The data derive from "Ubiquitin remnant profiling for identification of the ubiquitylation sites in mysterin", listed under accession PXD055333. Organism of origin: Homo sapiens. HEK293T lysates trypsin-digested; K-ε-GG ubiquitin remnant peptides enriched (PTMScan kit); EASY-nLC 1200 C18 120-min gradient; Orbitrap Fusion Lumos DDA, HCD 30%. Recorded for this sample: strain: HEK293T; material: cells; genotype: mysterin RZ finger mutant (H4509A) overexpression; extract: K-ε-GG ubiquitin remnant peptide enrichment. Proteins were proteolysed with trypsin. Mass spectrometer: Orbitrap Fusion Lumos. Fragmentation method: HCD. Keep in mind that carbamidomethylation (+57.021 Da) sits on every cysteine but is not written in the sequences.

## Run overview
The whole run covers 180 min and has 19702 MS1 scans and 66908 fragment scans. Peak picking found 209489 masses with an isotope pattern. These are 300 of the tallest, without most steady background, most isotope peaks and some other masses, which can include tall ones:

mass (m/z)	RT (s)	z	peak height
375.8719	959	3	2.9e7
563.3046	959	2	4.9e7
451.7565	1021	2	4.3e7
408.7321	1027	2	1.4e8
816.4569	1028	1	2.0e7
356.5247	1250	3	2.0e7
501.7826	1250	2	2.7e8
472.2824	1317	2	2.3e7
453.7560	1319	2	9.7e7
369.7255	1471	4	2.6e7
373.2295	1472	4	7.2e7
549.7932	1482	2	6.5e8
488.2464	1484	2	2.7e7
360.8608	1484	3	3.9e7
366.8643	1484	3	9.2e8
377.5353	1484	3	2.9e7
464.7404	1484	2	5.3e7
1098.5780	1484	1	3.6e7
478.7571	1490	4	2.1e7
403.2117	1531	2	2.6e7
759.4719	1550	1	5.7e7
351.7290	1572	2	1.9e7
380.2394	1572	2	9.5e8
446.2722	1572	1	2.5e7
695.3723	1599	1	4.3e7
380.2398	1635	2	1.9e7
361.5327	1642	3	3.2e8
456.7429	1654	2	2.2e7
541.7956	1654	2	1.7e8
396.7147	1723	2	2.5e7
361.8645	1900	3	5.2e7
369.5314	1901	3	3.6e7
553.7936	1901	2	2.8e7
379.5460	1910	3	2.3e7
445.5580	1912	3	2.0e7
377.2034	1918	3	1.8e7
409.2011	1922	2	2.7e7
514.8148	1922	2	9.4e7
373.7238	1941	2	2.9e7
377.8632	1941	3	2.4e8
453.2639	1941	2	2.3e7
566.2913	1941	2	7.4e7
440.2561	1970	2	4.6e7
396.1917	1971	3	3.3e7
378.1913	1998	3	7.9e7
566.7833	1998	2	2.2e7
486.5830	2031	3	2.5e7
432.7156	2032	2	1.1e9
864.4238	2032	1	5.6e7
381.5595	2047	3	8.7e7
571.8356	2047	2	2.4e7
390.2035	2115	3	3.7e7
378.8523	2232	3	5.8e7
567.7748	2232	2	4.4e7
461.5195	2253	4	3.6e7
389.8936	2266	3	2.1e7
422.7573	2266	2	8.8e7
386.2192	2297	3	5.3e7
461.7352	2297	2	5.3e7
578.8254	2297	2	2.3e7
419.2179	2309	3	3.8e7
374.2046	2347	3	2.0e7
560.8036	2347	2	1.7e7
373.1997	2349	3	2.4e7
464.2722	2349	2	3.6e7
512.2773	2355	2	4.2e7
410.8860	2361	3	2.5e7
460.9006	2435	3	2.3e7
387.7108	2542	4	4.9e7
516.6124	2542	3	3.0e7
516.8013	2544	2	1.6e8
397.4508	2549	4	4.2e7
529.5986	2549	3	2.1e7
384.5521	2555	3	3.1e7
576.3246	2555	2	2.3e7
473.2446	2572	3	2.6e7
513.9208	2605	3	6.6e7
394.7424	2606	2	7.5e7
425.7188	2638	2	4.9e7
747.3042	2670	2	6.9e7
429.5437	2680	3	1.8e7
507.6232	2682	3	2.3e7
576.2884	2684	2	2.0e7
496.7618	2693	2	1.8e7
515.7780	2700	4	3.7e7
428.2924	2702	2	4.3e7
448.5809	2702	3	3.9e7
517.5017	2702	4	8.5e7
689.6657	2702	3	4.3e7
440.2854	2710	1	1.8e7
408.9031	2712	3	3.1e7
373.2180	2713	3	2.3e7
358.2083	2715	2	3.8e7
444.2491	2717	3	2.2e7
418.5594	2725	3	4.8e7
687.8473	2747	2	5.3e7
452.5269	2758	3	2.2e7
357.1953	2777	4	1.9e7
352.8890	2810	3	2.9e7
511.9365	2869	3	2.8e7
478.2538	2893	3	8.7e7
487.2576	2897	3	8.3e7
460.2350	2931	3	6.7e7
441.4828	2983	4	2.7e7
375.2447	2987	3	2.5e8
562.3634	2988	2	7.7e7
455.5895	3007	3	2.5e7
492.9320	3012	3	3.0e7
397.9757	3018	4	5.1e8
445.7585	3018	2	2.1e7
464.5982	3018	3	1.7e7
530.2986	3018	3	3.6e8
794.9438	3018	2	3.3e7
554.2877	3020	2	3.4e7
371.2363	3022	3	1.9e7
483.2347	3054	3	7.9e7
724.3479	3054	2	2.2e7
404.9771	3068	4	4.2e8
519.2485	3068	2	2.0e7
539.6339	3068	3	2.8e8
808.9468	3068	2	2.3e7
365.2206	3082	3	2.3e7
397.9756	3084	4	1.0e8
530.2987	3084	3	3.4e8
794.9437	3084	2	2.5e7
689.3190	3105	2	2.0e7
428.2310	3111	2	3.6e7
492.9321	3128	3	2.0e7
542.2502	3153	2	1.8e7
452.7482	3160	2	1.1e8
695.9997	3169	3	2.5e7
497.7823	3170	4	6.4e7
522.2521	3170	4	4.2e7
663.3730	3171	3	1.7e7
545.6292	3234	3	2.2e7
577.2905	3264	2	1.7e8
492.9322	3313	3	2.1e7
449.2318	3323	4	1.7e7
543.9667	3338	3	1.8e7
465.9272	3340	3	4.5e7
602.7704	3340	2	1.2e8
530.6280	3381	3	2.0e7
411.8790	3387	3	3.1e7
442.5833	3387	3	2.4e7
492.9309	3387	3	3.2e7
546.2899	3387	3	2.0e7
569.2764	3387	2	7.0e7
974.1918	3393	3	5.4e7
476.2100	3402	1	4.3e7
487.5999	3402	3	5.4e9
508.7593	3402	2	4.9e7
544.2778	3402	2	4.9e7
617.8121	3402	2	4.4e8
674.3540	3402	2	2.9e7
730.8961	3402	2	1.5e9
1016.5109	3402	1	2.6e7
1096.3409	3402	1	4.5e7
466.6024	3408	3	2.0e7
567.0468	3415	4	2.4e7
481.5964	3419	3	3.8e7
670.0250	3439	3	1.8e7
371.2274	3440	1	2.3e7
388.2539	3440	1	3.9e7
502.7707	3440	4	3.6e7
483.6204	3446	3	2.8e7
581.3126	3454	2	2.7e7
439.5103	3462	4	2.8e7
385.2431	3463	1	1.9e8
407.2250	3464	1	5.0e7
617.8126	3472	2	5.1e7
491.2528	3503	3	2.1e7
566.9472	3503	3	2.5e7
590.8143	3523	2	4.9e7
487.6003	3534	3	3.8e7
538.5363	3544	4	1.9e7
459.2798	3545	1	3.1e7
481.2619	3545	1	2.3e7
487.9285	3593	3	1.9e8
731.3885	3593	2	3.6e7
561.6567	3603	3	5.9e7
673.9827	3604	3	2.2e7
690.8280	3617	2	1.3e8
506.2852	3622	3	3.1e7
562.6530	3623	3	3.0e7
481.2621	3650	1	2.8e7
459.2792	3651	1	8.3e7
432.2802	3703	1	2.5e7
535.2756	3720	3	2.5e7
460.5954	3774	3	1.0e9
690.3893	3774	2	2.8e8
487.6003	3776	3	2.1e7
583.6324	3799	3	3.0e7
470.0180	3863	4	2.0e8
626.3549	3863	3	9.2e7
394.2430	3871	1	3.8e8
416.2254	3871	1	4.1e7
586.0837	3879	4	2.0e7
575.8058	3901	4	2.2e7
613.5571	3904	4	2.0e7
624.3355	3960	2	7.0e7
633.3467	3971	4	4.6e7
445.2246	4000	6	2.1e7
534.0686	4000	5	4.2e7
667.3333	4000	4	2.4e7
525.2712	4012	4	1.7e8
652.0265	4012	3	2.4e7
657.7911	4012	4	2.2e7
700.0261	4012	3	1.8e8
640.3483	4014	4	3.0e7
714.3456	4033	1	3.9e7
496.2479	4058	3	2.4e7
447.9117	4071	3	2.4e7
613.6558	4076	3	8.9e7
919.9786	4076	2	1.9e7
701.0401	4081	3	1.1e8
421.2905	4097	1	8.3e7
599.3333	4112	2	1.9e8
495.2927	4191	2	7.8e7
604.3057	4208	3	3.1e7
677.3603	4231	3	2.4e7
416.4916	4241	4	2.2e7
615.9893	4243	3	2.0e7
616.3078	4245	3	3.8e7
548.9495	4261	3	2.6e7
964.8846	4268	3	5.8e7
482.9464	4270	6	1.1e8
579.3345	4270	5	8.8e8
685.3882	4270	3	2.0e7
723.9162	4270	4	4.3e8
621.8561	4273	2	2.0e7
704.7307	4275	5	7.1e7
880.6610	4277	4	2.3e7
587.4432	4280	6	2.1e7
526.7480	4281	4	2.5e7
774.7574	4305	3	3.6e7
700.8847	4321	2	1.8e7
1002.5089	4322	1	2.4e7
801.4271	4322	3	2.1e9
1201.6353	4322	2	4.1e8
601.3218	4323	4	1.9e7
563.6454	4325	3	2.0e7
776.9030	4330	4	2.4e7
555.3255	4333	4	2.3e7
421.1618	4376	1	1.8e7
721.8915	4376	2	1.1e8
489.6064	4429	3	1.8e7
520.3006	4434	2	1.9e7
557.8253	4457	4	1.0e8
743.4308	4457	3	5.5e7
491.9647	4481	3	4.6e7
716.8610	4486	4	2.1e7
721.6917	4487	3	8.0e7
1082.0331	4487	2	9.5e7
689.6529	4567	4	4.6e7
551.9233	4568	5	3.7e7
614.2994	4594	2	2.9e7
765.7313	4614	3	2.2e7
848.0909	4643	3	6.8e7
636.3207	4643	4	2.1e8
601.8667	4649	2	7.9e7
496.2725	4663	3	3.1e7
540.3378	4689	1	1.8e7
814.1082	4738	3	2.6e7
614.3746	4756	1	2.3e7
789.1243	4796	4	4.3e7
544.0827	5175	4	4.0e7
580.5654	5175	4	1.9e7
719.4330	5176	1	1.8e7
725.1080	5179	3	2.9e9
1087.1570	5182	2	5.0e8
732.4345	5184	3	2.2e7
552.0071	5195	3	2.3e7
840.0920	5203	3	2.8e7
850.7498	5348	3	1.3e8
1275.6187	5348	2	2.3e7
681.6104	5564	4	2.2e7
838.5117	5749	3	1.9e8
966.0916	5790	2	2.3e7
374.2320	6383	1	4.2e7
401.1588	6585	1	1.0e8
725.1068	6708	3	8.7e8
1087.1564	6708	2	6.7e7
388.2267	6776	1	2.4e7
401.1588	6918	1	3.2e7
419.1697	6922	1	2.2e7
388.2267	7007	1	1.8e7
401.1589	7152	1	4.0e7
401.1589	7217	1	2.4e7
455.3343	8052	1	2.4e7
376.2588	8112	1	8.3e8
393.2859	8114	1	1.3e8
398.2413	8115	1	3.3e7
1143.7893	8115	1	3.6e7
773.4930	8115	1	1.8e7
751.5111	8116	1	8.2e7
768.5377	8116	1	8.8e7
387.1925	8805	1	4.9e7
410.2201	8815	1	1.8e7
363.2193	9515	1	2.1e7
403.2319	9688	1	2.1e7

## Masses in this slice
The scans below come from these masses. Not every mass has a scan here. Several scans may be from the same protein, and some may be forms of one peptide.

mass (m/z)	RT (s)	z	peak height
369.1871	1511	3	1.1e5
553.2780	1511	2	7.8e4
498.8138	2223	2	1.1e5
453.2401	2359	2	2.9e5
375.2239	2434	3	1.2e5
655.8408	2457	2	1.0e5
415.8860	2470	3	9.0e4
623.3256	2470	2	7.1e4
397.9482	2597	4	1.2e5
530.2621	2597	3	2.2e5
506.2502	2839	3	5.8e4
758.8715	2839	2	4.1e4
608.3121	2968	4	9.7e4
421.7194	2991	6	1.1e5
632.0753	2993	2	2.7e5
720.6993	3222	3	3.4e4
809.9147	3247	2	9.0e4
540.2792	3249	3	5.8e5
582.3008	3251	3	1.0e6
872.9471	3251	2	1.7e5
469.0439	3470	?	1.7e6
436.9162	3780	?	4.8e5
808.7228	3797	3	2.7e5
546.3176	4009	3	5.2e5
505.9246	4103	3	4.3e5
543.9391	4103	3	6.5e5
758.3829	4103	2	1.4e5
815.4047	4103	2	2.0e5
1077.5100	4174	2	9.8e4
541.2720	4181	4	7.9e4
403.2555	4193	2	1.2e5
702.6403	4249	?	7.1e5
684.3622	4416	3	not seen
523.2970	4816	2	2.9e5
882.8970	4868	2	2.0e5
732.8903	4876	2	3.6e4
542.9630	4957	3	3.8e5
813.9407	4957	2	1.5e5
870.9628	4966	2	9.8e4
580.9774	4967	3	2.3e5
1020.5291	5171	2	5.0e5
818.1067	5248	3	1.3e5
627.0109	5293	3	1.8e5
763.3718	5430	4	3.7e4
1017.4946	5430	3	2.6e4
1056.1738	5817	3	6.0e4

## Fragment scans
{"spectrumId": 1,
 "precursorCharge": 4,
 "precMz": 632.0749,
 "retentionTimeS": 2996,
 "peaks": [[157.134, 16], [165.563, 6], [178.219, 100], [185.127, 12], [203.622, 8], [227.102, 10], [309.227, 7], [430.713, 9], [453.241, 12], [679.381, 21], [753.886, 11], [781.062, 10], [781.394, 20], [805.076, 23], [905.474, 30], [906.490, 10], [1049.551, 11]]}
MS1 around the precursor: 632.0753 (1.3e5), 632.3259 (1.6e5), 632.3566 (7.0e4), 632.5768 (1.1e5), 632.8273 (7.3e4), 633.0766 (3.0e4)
What each peak is: 679.381: y6+; 905.474: y8+; 453.241: y8++; 781.062: y19+++; 185.127: b2+; 753.886: b12++; 157.134: a2+; 781.394: y19+++ 13C
Top candidate: LALK[GG]YHPDKNPDNPEAADKFK
Match probability: 30%
Close rivals: LALKYHPDK[GG]NPDNPEAADKFK, probability 30%; another sequence or form, probability 40%
The doubt is over which residue is modified.
Protein: DnaJ homolog subfamily C member 5 (DNAJC5, Q9H3Z4), if the peptide is right

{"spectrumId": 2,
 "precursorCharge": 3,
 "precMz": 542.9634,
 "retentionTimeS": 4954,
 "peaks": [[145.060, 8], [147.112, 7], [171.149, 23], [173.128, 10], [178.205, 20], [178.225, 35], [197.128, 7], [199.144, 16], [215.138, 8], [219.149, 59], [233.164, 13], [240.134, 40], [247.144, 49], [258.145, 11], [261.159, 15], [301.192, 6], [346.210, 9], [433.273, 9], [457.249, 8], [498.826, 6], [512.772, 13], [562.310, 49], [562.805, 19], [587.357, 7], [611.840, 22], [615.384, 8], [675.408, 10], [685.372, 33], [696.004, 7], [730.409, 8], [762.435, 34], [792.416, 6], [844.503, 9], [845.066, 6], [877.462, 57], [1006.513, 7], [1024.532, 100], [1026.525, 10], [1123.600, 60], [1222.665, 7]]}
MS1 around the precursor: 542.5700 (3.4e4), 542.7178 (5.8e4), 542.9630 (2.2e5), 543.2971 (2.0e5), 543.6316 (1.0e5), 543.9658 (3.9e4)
What each peak is: 147.112: y1+; 433.273: y4+; 562.310: y5+; 675.408: y6+; 762.435: y7+; 877.462: y8+; 1024.532: y9+; 512.772: y9++; 1123.600: y10+; 1222.665: y11+; 611.840: y11++; 685.372: y12++; 457.249: y12+++; 145.060: b2+; 258.145: b3+; 1006.513: y9-H2O+; 240.134: b3-H2O+; 171.149: int. VV-CO; 199.144: int. VV; 219.149: int. FV-CO; 233.164: int. IF-CO; 247.144: int. FV; 261.159: int. IF; 346.210: int. FVV
Top candidate: GSIFVVFDSIESAKK
Match probability: 99%
Protein: Lupus La protein (SSB, P05455)

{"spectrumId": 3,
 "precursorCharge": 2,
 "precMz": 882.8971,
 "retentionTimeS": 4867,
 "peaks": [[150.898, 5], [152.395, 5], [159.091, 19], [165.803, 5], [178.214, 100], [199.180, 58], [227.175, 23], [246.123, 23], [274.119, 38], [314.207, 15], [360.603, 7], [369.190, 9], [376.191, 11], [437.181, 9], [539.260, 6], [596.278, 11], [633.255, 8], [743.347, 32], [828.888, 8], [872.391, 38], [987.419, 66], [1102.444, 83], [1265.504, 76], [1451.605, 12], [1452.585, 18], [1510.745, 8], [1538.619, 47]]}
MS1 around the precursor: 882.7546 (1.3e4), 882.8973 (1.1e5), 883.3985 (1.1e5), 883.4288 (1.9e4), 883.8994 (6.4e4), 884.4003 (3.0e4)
What each peak is: no ion series assigned
Top candidate: no reliable match

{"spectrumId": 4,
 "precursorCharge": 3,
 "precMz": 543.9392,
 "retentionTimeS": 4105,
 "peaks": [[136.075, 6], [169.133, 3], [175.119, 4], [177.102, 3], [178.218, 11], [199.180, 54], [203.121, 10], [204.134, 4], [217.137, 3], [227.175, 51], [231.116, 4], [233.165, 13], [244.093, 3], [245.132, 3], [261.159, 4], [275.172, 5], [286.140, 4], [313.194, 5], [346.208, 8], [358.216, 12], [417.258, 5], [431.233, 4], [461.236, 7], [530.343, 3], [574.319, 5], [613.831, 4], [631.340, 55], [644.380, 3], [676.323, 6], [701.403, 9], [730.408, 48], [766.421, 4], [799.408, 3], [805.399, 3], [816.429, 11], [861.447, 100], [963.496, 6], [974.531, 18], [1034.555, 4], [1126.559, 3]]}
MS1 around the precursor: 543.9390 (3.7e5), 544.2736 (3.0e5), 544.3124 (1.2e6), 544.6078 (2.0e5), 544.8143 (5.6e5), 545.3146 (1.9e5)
What each peak is: 175.119: y1+; 417.258: y2+; 530.343: y3+; 644.380: y4+; 701.403: y5+; 816.429: y6+; 963.496: y7+; 1126.559: y8+; 261.159: b2+; 799.408: y6-NH3+; 676.323: y10-H2O++; 233.165: a2+; 136.075: immonium Y
Top candidate: FLQDYFDGNLK[GG]R
Match probability: 90%
Protein: Protein disulfide-isomerase A3 (PDIA3, P30101)

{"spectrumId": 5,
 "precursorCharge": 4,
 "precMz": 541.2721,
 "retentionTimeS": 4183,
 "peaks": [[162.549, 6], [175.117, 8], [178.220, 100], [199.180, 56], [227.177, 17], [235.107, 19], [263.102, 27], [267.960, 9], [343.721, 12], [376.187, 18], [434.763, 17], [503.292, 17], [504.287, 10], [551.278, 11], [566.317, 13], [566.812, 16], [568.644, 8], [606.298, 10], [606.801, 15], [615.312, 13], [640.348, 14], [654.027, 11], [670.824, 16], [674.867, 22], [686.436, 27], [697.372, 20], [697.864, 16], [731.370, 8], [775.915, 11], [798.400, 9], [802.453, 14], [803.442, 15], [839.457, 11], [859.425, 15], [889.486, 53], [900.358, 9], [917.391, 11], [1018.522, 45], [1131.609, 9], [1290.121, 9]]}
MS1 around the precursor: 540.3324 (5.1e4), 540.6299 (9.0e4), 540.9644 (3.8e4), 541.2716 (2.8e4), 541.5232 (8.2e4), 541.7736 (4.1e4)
What each peak is: 175.117: y1+; 504.287: y3+; 859.425: y6+; 551.278: y8++; 615.312: y9++; 606.298: y9-H2O++; 606.801: y9-NH3++; 670.824: y10-NH3++
Top candidate: LGTQEYLQQLESHMK[GG]SR
Match probability: 90%
Protein: Enhancer of mRNA-decapping protein 4 (EDC4, Q6P2E9)

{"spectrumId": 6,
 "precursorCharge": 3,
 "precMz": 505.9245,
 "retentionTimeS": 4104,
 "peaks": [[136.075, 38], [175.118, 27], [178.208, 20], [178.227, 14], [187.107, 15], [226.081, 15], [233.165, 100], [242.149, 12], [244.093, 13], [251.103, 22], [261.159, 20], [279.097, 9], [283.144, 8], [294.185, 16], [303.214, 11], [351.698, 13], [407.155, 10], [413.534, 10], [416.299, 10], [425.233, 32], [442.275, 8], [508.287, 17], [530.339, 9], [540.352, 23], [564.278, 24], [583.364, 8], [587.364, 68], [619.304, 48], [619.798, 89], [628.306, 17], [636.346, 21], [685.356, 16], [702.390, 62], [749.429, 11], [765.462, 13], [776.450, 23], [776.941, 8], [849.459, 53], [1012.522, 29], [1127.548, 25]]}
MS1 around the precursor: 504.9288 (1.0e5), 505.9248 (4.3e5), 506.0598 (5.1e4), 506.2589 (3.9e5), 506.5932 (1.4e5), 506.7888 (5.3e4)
Against scan 4, this peptide measures about 114.04 Da lighter. The peaks in common include that scan's b2+ and y1+. Shifted by that mass: that scan's y2+ to 303.214, y3+ to 416.299, y4+ to 530.339, y5+ to 587.364, y6+ to 702.390.
What each peak is: 175.118: y1+; 303.214: y2+; 416.299: y3+; 530.339: y4+; 587.364: y5+; 294.185: y5++; 702.390: y6+; 351.698: y6++; 849.459: y7+; 425.233: y7++; 1012.522: y8+; 1127.548: y9+; 564.278: y9++; 628.306: y10++; 261.159: b2+; 619.304: y10-H2O++; 619.798: y10-NH3++; 233.165: a2+; 242.149: int. LQ; 244.093: int. QD; 251.103: int. DY-CO; 279.097: int. DY; 407.155: int. QDY; 136.075: immonium Y
Top candidate: FLQDYFDGNLKR
Match probability: 99%
Protein: Protein disulfide-isomerase A3 (PDIA3, P30101)

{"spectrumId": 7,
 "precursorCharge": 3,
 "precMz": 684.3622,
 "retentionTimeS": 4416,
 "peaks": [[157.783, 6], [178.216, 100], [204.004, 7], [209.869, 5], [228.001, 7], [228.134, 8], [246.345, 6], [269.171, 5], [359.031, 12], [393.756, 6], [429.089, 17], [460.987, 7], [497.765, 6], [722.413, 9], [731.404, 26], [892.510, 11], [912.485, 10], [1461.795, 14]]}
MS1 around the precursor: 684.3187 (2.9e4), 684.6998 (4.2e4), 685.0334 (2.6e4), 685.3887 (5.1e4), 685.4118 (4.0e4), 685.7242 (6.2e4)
What each peak is: 722.413: y6+; 892.510: y8+; 1461.795: y12+; 731.404: y12++; 912.485: y16++; 228.134: b2+
Top candidate: VQAGAYPTEK[GG]GLSFLEVK
Match probability: 60%
Close rivals: another sequence or form, probability 40%
Protein: Neuroguidin (NGDN, Q8NEJ9), if the peptide is right

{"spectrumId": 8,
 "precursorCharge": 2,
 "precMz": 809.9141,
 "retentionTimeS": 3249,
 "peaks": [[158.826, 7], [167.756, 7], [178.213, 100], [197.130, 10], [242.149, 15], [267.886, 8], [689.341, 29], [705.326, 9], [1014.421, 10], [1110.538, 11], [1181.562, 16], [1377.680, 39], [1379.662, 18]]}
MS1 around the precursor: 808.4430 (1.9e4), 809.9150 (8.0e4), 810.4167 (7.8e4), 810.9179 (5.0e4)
What each peak is: 705.326: y5+; 1110.538: y7+; 1181.562: y8+; 1377.680: y10+; 689.341: y10++; 242.149: b2+; 197.130: int. PV
Top candidate: IQPVAK[GG]YDWEQK
Match probability: 90%
Protein: Enhancer of mRNA-decapping protein 4 (EDC4, Q6P2E9)

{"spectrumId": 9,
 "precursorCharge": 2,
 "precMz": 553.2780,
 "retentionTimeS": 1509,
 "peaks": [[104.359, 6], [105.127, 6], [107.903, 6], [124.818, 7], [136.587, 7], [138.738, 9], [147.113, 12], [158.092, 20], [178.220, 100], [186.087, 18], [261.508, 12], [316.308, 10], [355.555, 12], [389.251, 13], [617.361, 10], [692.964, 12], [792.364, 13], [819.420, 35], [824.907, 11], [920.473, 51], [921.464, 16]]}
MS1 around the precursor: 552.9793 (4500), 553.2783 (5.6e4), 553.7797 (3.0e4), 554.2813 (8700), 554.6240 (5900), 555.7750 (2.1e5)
What each peak is: 147.113: y1+; 389.251: y2+; 617.361: y4+; 819.420: y6+; 920.473: y7+; 186.087: b2+; 158.092: a2+
Top candidate: NATSDDIK[GG]K
Match probability: 98%
Protein: DnaJ homolog subfamily C member 5 (DNAJC5, Q9H3Z4)

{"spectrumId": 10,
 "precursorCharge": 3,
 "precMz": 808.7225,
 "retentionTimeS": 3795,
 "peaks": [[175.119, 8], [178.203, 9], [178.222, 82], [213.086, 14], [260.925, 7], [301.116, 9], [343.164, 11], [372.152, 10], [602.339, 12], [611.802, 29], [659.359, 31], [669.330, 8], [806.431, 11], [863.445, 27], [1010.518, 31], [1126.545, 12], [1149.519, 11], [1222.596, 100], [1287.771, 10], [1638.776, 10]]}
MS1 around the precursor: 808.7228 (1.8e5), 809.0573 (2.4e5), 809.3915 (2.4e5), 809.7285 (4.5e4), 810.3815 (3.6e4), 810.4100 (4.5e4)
What each peak is: 175.119: y1+; 602.339: y4+; 659.359: y5+; 806.431: y6+; 863.445: y7+; 1010.518: y8+; 1222.596: y10+; 611.802: y10++; 1638.776: y14+; 343.164: b4+; 669.330: b8-H2O+; 213.086: int. PD; 301.116: int. GGDA
Top candidate: IGGDAATTVNNSTPDFGFGGQK[GG]R
Match probability: 90%
Protein: Far upstream element-binding protein 2 (KHSRP, Q92945)

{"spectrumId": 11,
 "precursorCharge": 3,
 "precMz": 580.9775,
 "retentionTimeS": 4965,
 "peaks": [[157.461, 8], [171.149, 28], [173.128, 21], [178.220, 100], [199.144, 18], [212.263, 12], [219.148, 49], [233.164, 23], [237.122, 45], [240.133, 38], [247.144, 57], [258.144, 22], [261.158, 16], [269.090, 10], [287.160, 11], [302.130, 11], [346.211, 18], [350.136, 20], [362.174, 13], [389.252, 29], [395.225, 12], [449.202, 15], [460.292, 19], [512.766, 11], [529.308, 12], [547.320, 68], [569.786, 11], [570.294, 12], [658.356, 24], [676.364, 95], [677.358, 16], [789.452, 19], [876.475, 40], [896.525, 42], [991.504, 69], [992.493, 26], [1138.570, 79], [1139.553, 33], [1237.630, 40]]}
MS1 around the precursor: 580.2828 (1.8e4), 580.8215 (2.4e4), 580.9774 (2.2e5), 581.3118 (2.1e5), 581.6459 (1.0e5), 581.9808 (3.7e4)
Relative to scan 2, this peptide measures about 114.04 Da heavier. The peaks in common include scan 2's b3+. Moved by the same mass: that scan's y4+ to 547.320, y5+ to 676.364, y6+ to 789.452, y7+ to 876.475, y8+ to 991.504.
What each peak is: 389.252: y2+; 460.292: y3+; 547.320: y4+; 676.364: y5+; 789.452: y6+; 395.225: y6++; 876.475: y7+; 991.504: y8+; 1138.570: y9+; 569.786: y9++; 1237.630: y10+; 258.144: b3+; 529.308: y4-H2O+; 658.356: y5-H2O+; 240.133: b3-H2O+; 171.149: int. VV-CO; 199.144: int. VV; 219.148: int. FV-CO; 233.164: int. IF-CO; 247.144: int. FV; 261.158: int. IF; 346.211: int. FVV; 350.136: int. FDS; 449.202: int. VFDS
Top candidate: GSIFVVFDSIESAK[GG]K
Match probability: 95%
Close rivals: GSIFVVFDSIESAKK[GG], probability 5%
The doubt is over which residue is modified.
Protein: Lupus La protein (SSB, P05455)

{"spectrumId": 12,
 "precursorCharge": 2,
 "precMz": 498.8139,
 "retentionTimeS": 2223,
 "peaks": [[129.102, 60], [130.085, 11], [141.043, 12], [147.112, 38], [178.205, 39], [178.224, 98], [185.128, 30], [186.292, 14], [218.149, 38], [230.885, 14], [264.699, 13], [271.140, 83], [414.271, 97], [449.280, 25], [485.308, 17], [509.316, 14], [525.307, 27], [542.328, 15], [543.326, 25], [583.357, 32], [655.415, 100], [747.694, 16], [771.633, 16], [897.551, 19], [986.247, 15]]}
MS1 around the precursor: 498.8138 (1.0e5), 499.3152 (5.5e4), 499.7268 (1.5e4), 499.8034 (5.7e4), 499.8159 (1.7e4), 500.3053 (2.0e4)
What each peak is: 147.112: y1+; 218.149: y2+; 414.271: y4+; 542.328: y5+; 655.415: y6+; 897.551: y7+; 449.280: y7++; 583.357: b4+; 129.102: y1-H2O+; 130.085: y1-NH3+; 525.307: y5-NH3+
Top candidate: VK[GG]IQPVAK
Match probability: 99%
Protein: Enhancer of mRNA-decapping protein 4 (EDC4, Q6P2E9)

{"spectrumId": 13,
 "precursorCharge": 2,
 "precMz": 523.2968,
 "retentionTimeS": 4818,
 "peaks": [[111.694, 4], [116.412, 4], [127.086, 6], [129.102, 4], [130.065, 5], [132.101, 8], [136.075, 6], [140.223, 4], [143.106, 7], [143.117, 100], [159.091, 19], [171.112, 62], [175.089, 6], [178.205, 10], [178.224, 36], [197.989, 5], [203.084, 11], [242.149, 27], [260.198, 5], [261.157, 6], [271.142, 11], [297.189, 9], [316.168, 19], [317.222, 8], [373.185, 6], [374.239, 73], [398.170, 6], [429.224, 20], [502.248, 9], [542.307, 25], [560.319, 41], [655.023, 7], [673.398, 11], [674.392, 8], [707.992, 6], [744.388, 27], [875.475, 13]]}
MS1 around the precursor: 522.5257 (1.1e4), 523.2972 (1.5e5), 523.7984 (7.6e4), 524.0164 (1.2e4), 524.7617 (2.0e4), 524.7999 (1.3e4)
What each peak is: 132.101: y1+; 374.239: y2+; 560.319: y3+; 673.398: y4+; 875.475: y6+; 171.112: b2+; 242.149: b3+; 373.185: b4+; 542.307: y3-H2O+; 143.117: a2+; 175.089: int. AM-CO; 203.084: int. AM; 316.168: int. AML; 429.224: int. WK[GG]; 502.248: int. AMLW; 159.091: immonium W
Top candidate: AVAMLWK[GG]L
Match probability: 99%
Protein: Succinate dehydrogenase [ubiquinone] cytochrome b small subunit, mitochondrial (SDHD, O14521)

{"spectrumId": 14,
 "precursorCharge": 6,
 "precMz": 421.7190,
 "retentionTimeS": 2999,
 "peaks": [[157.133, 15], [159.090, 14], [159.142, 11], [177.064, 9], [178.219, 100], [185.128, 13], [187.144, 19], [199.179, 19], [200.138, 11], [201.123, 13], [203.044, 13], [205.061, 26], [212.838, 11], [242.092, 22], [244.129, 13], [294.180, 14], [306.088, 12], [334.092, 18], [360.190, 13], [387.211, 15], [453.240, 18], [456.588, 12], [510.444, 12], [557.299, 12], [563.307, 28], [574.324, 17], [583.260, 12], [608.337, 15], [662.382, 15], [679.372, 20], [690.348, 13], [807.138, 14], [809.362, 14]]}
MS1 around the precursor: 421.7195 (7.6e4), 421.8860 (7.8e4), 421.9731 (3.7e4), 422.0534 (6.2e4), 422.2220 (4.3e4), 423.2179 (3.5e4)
What each peak is: 294.180: y2+; 608.337: y5+; 679.372: y6+; 453.240: y8++; 185.128: b2+; 157.133: a2+
Top candidate: LALK[GG]YHPDKNPDNPEAADKFK
Match probability: 60%
Close rivals: LALKYHPDK[GG]NPDNPEAADKFK, probability 30%
The doubt is over which residue is modified.
Protein: DnaJ homolog subfamily C member 5 (DNAJC5, Q9H3Z4)

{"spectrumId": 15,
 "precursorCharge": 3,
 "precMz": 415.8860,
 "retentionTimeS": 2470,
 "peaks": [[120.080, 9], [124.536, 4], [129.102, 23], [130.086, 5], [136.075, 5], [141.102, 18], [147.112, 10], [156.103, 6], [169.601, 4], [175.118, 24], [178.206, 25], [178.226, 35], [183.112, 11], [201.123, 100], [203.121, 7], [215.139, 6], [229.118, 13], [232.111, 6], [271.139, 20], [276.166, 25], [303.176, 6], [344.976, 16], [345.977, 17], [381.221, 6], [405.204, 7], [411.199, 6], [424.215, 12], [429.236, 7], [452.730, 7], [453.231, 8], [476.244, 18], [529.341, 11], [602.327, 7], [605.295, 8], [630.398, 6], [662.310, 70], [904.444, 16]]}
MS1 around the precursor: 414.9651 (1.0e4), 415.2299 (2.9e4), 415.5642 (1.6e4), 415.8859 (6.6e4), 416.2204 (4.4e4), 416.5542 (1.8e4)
What each peak is: 175.118: y1+; 276.166: y2+; 405.204: y3+; 476.244: y4+; 605.295: y5+; 662.310: y6+; 904.444: y7+; 452.730: y7++; 229.118: b2+; 201.123: a2+
Top candidate: DIIK[GG]GEAETR
Match probability: 99%
Protein: Insulin receptor (INSR, P06213)

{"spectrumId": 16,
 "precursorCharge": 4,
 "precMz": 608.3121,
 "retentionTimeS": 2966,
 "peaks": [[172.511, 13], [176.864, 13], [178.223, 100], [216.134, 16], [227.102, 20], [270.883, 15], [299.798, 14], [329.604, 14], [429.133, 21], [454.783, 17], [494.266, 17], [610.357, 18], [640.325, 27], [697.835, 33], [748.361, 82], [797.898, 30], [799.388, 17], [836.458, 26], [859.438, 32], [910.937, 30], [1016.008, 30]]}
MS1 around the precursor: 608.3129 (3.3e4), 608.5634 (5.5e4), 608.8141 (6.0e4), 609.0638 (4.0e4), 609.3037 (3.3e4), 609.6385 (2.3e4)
What each peak is: 859.438: y6+; 494.266: y7++; 640.325: y9++; 697.835: y10++; 748.361: y11++; 797.898: y12++; 910.937: y14++; 1016.008: y16++; 610.357: b6+; 836.458: b8+; 216.134: int. SK; 227.102: int. PE
Top candidate: SPSKPLPEVTDEYKNDVK[GG]NR
Match probability: 80%
Close rivals: SPSKPLPEVTDEYK[GG]NDVKNR, probability 10%
The doubt is over which residue is modified.
Protein: Lupus La protein (SSB, P05455)

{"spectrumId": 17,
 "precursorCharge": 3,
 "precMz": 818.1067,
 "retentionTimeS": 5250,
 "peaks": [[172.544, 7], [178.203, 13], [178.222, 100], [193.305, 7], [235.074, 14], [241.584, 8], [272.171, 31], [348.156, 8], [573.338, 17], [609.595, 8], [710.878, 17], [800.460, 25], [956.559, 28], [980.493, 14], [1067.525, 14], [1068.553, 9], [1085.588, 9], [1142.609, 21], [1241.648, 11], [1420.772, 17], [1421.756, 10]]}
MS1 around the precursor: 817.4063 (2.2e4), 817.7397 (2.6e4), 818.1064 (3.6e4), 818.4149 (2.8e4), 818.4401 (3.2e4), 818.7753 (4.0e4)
What each peak is: 272.171: y2+; 573.338: y5+; 800.460: y7+; 956.559: y9+; 1085.588: y10+; 1142.609: y11+; 1068.553: y10-NH3+
Top candidate: EENVK[GG]AALIEVGEGVNLSTIPR
Match probability: 90%
Protein: Paraneoplastic antigen-like protein 8A (PNMA8A, Q86V59)

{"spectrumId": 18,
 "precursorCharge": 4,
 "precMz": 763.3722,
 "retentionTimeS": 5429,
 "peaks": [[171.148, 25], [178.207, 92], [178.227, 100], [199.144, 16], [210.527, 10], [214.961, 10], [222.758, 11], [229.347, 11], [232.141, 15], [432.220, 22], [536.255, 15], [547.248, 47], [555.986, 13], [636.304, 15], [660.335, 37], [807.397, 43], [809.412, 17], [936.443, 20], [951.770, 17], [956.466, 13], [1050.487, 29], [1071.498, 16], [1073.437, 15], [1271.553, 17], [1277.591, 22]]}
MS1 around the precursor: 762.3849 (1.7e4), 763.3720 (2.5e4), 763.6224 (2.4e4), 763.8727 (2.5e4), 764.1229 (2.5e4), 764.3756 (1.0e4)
What each peak is: 232.141: y2+; 432.220: y4+; 547.248: y5+; 660.335: y6+; 807.397: y7+; 936.443: y8+; 1050.487: y9+; 1277.591: y11+; 199.144: b2+; 956.466: b8+; 1071.498: b9+; 536.255: b9++; 1271.553: b11+; 171.148: a2+
Top candidate: VVCRDPTQDAEFLK[GG]NLNEFLDAEGR
Match probability: 99%
Protein: Paraneoplastic antigen-like protein 8A (PNMA8A, Q86V59)

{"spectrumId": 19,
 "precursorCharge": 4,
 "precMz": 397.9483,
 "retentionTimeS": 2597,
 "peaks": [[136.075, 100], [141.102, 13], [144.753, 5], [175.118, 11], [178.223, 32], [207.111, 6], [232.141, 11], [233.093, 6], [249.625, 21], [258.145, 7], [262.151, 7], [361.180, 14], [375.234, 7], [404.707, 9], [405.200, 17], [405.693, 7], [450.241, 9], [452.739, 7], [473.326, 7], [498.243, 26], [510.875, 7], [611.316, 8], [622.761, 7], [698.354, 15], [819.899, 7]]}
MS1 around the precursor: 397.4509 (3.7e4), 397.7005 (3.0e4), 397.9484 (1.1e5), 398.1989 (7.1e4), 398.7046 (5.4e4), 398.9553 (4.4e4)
What each peak is: 175.118: y1+; 232.141: y2+; 361.180: y3+; 498.243: y4+; 249.625: y4++; 611.316: y5+; 698.354: y6+; 404.707: y7-H2O++; 405.200: y7-NH3++; 136.075: immonium Y
Top candidate: YDEK[GG]LQSLHEGR
Match probability: 99%
Protein: Rho GTPase-activating protein 8 (ARHGAP8, P85298)

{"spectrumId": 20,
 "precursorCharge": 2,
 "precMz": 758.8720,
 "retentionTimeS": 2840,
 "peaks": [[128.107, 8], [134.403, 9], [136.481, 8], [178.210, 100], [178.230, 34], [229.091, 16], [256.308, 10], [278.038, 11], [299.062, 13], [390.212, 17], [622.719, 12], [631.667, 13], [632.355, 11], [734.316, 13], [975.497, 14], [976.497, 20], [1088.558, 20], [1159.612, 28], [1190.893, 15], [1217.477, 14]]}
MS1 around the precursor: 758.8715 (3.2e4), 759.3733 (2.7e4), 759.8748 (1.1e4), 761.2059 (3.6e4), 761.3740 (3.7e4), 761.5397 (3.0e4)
What each peak is: 390.212: y3+; 632.355: y4+; 975.497: y7+; 1088.558: y8+; 1159.612: y9+; 229.091: b2+
Top candidate: NNEALDDLK[GG]SQR
Match probability: 99%
Protein: Endoplasmic reticulum junction formation protein lunapark (LNPK, Q9C0E8)

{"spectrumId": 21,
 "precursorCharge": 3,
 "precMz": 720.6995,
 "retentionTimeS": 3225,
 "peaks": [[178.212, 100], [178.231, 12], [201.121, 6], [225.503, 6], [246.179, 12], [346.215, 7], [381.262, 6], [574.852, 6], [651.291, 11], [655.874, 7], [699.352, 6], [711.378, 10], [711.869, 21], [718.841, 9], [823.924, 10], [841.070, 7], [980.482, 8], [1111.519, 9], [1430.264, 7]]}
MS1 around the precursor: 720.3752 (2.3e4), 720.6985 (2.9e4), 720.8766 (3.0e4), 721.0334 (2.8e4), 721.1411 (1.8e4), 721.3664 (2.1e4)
What each peak is: 246.179: y2+; 1111.519: y9+; 718.841: y12++; 823.924: y14++
Top candidate: SPSK[GG]PLPEVTDEYKNDVK
Match probability: 60%
Close rivals: another sequence or form, probability 40%
Protein: Lupus La protein (SSB, P05455), if the peptide is right

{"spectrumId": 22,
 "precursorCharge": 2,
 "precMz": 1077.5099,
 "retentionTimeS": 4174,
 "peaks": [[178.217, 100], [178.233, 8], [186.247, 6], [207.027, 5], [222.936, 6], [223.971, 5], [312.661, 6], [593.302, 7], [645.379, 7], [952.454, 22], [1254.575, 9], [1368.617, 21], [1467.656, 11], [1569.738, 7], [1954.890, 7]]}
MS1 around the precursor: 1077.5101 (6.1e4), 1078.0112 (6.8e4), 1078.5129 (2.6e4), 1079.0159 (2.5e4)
Relative to scan 10, the neutral mass is about 270.14 Da lighter. Moved by the same mass: that scan's y7+ to 593.302 (y6+ here), y10+ to 952.454 (y9+ here), y14+ to 1368.617 (y13+ here).
What each peak is: 593.302: y6+; 952.454: y9+; 1254.575: y12+; 1368.617: y13+
Top candidate: IGGDAATTVNNSTPDFGFGGQK
Match probability: 60%
Close rivals: another sequence or form, probability 40%
Protein: Far upstream element-binding protein 2 (KHSRP, Q92945), if the peptide is right

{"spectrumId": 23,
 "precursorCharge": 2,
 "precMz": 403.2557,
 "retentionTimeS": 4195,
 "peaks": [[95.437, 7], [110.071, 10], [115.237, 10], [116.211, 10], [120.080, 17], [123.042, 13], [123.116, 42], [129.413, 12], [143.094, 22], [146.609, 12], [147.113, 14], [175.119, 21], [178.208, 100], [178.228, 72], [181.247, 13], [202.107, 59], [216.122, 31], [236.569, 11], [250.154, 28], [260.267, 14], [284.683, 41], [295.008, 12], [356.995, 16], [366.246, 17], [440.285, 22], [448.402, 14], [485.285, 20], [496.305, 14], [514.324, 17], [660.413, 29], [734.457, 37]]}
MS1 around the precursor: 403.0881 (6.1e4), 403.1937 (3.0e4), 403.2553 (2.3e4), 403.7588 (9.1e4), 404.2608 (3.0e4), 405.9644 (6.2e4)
What each peak is: no ion series assigned
Top candidate: no reliable match

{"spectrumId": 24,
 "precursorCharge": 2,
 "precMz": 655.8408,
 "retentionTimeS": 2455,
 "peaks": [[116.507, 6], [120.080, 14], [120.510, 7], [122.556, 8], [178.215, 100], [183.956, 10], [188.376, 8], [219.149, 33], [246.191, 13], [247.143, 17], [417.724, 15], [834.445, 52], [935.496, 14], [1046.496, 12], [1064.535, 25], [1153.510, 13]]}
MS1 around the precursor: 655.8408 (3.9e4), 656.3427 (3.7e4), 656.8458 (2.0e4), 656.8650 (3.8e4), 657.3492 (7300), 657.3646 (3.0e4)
What each peak is: 834.445: y6+; 417.724: y6++; 935.496: y7+; 1064.535: y8+; 247.143: b2+; 219.149: a2+; 120.080: immonium F
Top candidate: FVETPGQK[GG]YK
Match probability: 70%
Close rivals: FVETPGQKYK[GG], probability 20%
The doubt is over which residue is modified.
Protein: Lupus La protein (SSB, P05455)

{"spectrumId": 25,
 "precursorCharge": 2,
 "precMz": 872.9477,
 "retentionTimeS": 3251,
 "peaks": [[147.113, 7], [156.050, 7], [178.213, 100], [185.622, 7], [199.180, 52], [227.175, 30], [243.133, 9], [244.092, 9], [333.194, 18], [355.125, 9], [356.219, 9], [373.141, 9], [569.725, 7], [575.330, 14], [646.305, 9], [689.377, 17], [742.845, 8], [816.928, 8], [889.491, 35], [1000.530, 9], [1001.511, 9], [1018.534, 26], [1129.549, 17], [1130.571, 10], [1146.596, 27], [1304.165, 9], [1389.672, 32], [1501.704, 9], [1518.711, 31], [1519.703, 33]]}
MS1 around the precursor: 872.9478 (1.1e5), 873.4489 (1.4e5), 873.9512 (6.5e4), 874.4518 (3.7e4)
What each peak is: 147.113: y1+; 333.194: y2+; 575.330: y3+; 689.377: y4+; 889.491: y6+; 1018.534: y7+; 1146.596: y8+; 1389.672: y10+; 1518.711: y11+; 227.175: b2+; 356.219: b3+; 1000.530: y7-H2O+; 1001.511: y7-NH3+; 1129.549: y8-NH3+; 1501.704: y11-NH3+; 199.180: a2+; 243.133: int. IE; 244.092: int. DQ; 1519.703: y11+ 13C
Top candidate: IIEDQQESLNK[GG]WK
Match probability: 99%
Protein: Lupus La protein (SSB, P05455)

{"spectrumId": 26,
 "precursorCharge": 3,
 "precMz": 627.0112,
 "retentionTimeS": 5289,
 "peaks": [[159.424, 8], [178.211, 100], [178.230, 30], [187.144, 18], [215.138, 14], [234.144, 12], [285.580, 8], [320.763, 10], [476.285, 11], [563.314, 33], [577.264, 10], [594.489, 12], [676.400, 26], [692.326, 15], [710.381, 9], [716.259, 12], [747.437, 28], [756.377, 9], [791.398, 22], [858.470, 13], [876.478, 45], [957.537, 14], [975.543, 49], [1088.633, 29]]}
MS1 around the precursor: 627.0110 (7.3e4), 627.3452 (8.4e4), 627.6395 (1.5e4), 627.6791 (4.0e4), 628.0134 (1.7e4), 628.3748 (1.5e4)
What each peak is: 234.144: y2+; 476.285: y3+; 563.314: y4+; 676.400: y5+; 747.437: y6+; 876.478: y7+; 975.543: y8+; 1088.633: y9+; 215.138: b2+; 692.326: b6+; 791.398: b7+; 858.470: y7-H2O+; 957.537: y8-H2O+; 187.144: a2+
Top candidate: LTTDFNVIVEALSK[GG]SK
Match probability: 99%
Protein: Lupus La protein (SSB, P05455)

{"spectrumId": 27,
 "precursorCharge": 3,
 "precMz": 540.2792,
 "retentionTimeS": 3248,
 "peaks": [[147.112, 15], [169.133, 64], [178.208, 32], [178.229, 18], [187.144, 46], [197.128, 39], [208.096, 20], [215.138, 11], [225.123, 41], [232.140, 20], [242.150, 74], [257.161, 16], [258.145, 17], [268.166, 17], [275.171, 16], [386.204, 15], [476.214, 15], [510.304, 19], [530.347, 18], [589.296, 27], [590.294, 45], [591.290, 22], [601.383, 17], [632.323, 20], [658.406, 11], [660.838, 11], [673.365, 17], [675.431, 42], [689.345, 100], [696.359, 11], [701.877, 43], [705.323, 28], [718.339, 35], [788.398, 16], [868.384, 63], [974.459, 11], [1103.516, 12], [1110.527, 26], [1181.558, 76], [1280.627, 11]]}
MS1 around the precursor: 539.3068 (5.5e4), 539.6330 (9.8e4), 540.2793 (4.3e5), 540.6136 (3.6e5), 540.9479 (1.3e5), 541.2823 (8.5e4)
The same neutral mass as scan 8, at another charge and at about the same time. Shared peaks include scan 8's b2+, y5+, y7+, y8+ and y10++.
What each peak is: 147.112: y1+; 275.171: y2+; 590.294: y4+; 705.323: y5+; 868.384: y6+; 1110.527: y7+; 1181.558: y8+; 591.290: y8++; 1280.627: y9+; 689.345: y10++; 242.150: b2+; 257.161: y2-H2O+; 258.145: y2-NH3+; 386.204: y3-H2O+; 225.123: b2-NH3+; 169.133: int. PV-CO; 197.128: int. PV; 268.166: int. PVA; 510.304: int. PVAK[GG]; 673.365: int. PVAK[GG]Y; 788.398: int. PVAK[GG]YD
Top candidate: IQPVAK[GG]YDWEQK
Match probability: 99%
Protein: Enhancer of mRNA-decapping protein 4 (EDC4, Q6P2E9)

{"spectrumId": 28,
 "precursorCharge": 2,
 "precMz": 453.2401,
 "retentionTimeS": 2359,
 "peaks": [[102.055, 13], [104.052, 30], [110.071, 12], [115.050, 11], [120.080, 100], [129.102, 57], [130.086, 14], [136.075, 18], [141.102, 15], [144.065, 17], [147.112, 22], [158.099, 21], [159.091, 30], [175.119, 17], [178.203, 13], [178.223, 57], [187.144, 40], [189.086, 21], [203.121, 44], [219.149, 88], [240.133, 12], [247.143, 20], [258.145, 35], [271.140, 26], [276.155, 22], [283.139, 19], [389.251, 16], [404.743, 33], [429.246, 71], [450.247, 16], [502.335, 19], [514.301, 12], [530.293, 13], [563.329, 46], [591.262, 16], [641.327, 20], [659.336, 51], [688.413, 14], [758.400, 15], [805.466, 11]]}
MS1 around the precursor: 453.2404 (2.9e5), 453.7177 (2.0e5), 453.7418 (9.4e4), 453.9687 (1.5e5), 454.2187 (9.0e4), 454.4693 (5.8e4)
What each peak is: 147.112: y1+; 429.246: y4+; 530.293: y5+; 659.336: y6+; 758.400: y7+; 247.143: b2+; 129.102: y1-H2O+; 130.086: y1-NH3+; 258.145: y2-NH3+; 641.327: y6-H2O+; 219.149: a2+; 283.139: int. PGQ; 102.055: immonium E; 120.080: immonium F
Top candidate: FVETPGQK
Match probability: 98%
Protein: Lupus La protein (SSB, P05455)

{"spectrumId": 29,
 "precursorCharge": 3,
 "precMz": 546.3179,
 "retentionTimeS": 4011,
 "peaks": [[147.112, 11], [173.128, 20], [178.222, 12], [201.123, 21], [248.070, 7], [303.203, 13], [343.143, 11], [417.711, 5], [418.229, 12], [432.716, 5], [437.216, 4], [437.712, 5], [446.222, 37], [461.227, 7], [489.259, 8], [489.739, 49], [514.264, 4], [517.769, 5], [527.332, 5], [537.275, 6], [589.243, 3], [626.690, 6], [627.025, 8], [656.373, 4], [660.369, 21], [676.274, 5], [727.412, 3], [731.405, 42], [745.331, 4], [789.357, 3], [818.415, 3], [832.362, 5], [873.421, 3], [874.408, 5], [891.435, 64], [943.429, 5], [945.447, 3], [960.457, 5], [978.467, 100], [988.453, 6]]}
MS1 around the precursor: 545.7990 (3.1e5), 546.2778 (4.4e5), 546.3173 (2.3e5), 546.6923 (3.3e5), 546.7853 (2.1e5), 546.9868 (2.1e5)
What each peak is: 527.332: y5+; 656.373: y6+; 727.412: y7+
Top candidate: LK[GG]ILADAAAEGVPVR
Match probability: 60%
Close rivals: another sequence or form, probability 40%
Protein: Protein YIF1B (YIF1B, Q5BJH7), if the peptide is right

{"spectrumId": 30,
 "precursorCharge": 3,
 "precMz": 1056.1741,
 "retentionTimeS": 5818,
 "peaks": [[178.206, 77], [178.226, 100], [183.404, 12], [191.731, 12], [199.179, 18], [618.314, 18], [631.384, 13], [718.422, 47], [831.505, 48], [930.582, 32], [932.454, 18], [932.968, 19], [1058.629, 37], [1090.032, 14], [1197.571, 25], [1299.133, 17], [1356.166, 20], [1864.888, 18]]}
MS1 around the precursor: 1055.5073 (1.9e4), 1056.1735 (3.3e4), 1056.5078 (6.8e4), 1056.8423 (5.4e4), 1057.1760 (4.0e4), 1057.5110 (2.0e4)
What each peak is: 631.384: y4+; 718.422: y5+; 831.505: y6+; 930.582: y7+; 1058.629: y8+; 932.454: y15++; 1090.032: y18++; 618.314: b5+; 199.179: a2+
Top candidate: LLEDFLQEGEEPDEDDAYQVLSTLK[GG]R
Match probability: 90%
Protein: Cohesin subunit SA-2 (STAG2, Q8N3U4)

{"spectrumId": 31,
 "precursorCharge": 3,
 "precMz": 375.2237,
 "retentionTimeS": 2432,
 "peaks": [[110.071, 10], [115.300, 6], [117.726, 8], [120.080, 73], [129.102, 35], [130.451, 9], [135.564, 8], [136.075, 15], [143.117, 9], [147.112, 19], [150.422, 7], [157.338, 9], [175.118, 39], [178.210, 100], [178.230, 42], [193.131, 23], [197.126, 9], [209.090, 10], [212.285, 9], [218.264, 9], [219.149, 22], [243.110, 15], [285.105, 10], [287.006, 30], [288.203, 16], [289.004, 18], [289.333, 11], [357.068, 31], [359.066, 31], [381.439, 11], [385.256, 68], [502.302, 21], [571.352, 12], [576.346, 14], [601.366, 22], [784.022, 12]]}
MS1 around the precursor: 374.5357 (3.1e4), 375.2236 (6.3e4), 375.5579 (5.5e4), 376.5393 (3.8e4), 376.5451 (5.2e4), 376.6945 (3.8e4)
What each peak is: 175.118: y1+; 288.203: y2+; 385.256: y3+; 193.131: y3++; 571.352: y5+; 120.080: b2-H2O++
Top candidate: KQAGPASVPLR
Match probability: 55%
Close rivals: another sequence or form, probability 45%
Protein: Protein disulfide-isomerase A3 (PDIA3, P30101), if the peptide is right

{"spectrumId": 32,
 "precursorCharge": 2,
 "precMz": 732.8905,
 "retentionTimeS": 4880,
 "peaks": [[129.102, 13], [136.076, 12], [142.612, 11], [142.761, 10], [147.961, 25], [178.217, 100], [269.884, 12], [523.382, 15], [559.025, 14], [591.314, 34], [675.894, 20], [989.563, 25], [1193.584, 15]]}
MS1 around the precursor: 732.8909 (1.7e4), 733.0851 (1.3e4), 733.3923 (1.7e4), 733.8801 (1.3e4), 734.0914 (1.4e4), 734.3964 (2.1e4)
What each peak is: 591.314: y5+; 989.563: y9+; 129.102: y1-H2O+
Top candidate: EAFQSVVLPAFEK
Match probability: 60%
Close rivals: another sequence or form, probability 40%
Protein: Enhancer of mRNA-decapping protein 4 (EDC4, Q6P2E9), if the peptide is right

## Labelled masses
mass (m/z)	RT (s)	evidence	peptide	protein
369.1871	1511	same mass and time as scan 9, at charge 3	NATSDDIK[GG]K	DNAJC5
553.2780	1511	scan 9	NATSDDIK[GG]K	DNAJC5
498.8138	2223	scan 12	VK[GG]IQPVAK	EDC4
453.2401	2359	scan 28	FVETPGQK	SSB
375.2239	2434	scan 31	KQAGPASVPLR (uncertain)	PDIA3, if the peptide is right
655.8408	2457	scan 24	FVETPGQK[GG]YK (site uncertain)	SSB
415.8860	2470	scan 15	DIIK[GG]GEAETR	INSR
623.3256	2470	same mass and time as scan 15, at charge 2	DIIK[GG]GEAETR	INSR
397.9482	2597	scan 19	YDEK[GG]LQSLHEGR	ARHGAP8
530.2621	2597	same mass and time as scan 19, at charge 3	YDEK[GG]LQSLHEGR	ARHGAP8
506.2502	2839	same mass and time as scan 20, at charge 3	NNEALDDLK[GG]SQR	LNPK
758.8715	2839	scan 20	NNEALDDLK[GG]SQR	LNPK
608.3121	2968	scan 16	SPSKPLPEVTDEYKNDVK[GG]NR (site uncertain)	SSB
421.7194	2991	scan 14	LALK[GG]YHPDKNPDNPEAADKFK (site uncertain)	DNAJC5
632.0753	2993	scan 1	LALK[GG]YHPDKNPDNPEAADKFK (only a guess)	DNAJC5, if the peptide is right
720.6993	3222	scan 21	SPSK[GG]PLPEVTDEYKNDVK (uncertain)	SSB, if the peptide is right
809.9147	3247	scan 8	IQPVAK[GG]YDWEQK	EDC4
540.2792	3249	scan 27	IQPVAK[GG]YDWEQK	EDC4
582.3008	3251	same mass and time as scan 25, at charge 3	IIEDQQESLNK[GG]WK	SSB
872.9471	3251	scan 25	IIEDQQESLNK[GG]WK	SSB
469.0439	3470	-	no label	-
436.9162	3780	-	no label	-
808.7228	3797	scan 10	IGGDAATTVNNSTPDFGFGGQK[GG]R	KHSRP
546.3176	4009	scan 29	LK[GG]ILADAAAEGVPVR (uncertain)	YIF1B, if the peptide is right
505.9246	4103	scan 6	FLQDYFDGNLKR	PDIA3
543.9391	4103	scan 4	FLQDYFDGNLK[GG]R	PDIA3
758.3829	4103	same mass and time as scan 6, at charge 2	FLQDYFDGNLKR	PDIA3
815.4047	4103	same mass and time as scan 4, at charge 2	FLQDYFDGNLK[GG]R	PDIA3
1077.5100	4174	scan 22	IGGDAATTVNNSTPDFGFGGQK (uncertain)	KHSRP, if the peptide is right
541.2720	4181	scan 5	LGTQEYLQQLESHMK[GG]SR	EDC4
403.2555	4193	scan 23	no label	-
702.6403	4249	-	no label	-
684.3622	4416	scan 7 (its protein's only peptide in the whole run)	VQAGAYPTEK[GG]GLSFLEVK (uncertain)	NGDN, if the peptide is right (rests on one peptide)
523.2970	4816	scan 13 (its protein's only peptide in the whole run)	AVAMLWK[GG]L	SDHD (rests on one peptide)
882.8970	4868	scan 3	no label	-
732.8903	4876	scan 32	EAFQSVVLPAFEK (uncertain)	EDC4, if the peptide is right
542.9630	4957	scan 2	GSIFVVFDSIESAKK	SSB
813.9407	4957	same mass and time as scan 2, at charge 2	GSIFVVFDSIESAKK	SSB
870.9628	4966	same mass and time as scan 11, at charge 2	GSIFVVFDSIESAK[GG]K (site uncertain)	SSB
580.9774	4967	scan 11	GSIFVVFDSIESAK[GG]K (site uncertain)	SSB
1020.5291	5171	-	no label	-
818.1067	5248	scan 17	EENVK[GG]AALIEVGEGVNLSTIPR	PNMA8A
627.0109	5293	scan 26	LTTDFNVIVEALSK[GG]SK	SSB
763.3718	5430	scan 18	VVCRDPTQDAEFLK[GG]NLNEFLDAEGR	PNMA8A
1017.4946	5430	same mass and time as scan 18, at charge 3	VVCRDPTQDAEFLK[GG]NLNEFLDAEGR	PNMA8A
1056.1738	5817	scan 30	LLEDFLQEGEEPDEDDAYQVLSTLK[GG]R	STAG2

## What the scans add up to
- Scans 2, 11, 16, 24, 25, 26 and 28: 6 peptides of Lupus La protein (SSB, P05455). These scans cover residues 61-76, 92-111, 152-176 and 318-330 of its 408 residues. Scan 21 may belong here too.
- Scans 5, 8, 12 and 27: 3 peptides of Enhancer of mRNA-decapping protein 4 (EDC4, Q6P2E9). These scans cover residues 118-131 and 1143-1159 of its 1401 residues. Scan 32 may belong here too.
- Scans 9 and 14: 2 peptides of DnaJ homolog subfamily C member 5 (DNAJC5, Q9H3Z4). These scans cover residues 25-33 and 38-58 of its 198 residues. Scan 1 may belong here too.
- Scans 17 and 18: 2 peptides of Paraneoplastic antigen-like protein 8A (PNMA8A, Q86V59). These scans cover residues 63-84 and 95-119 of its 439 residues.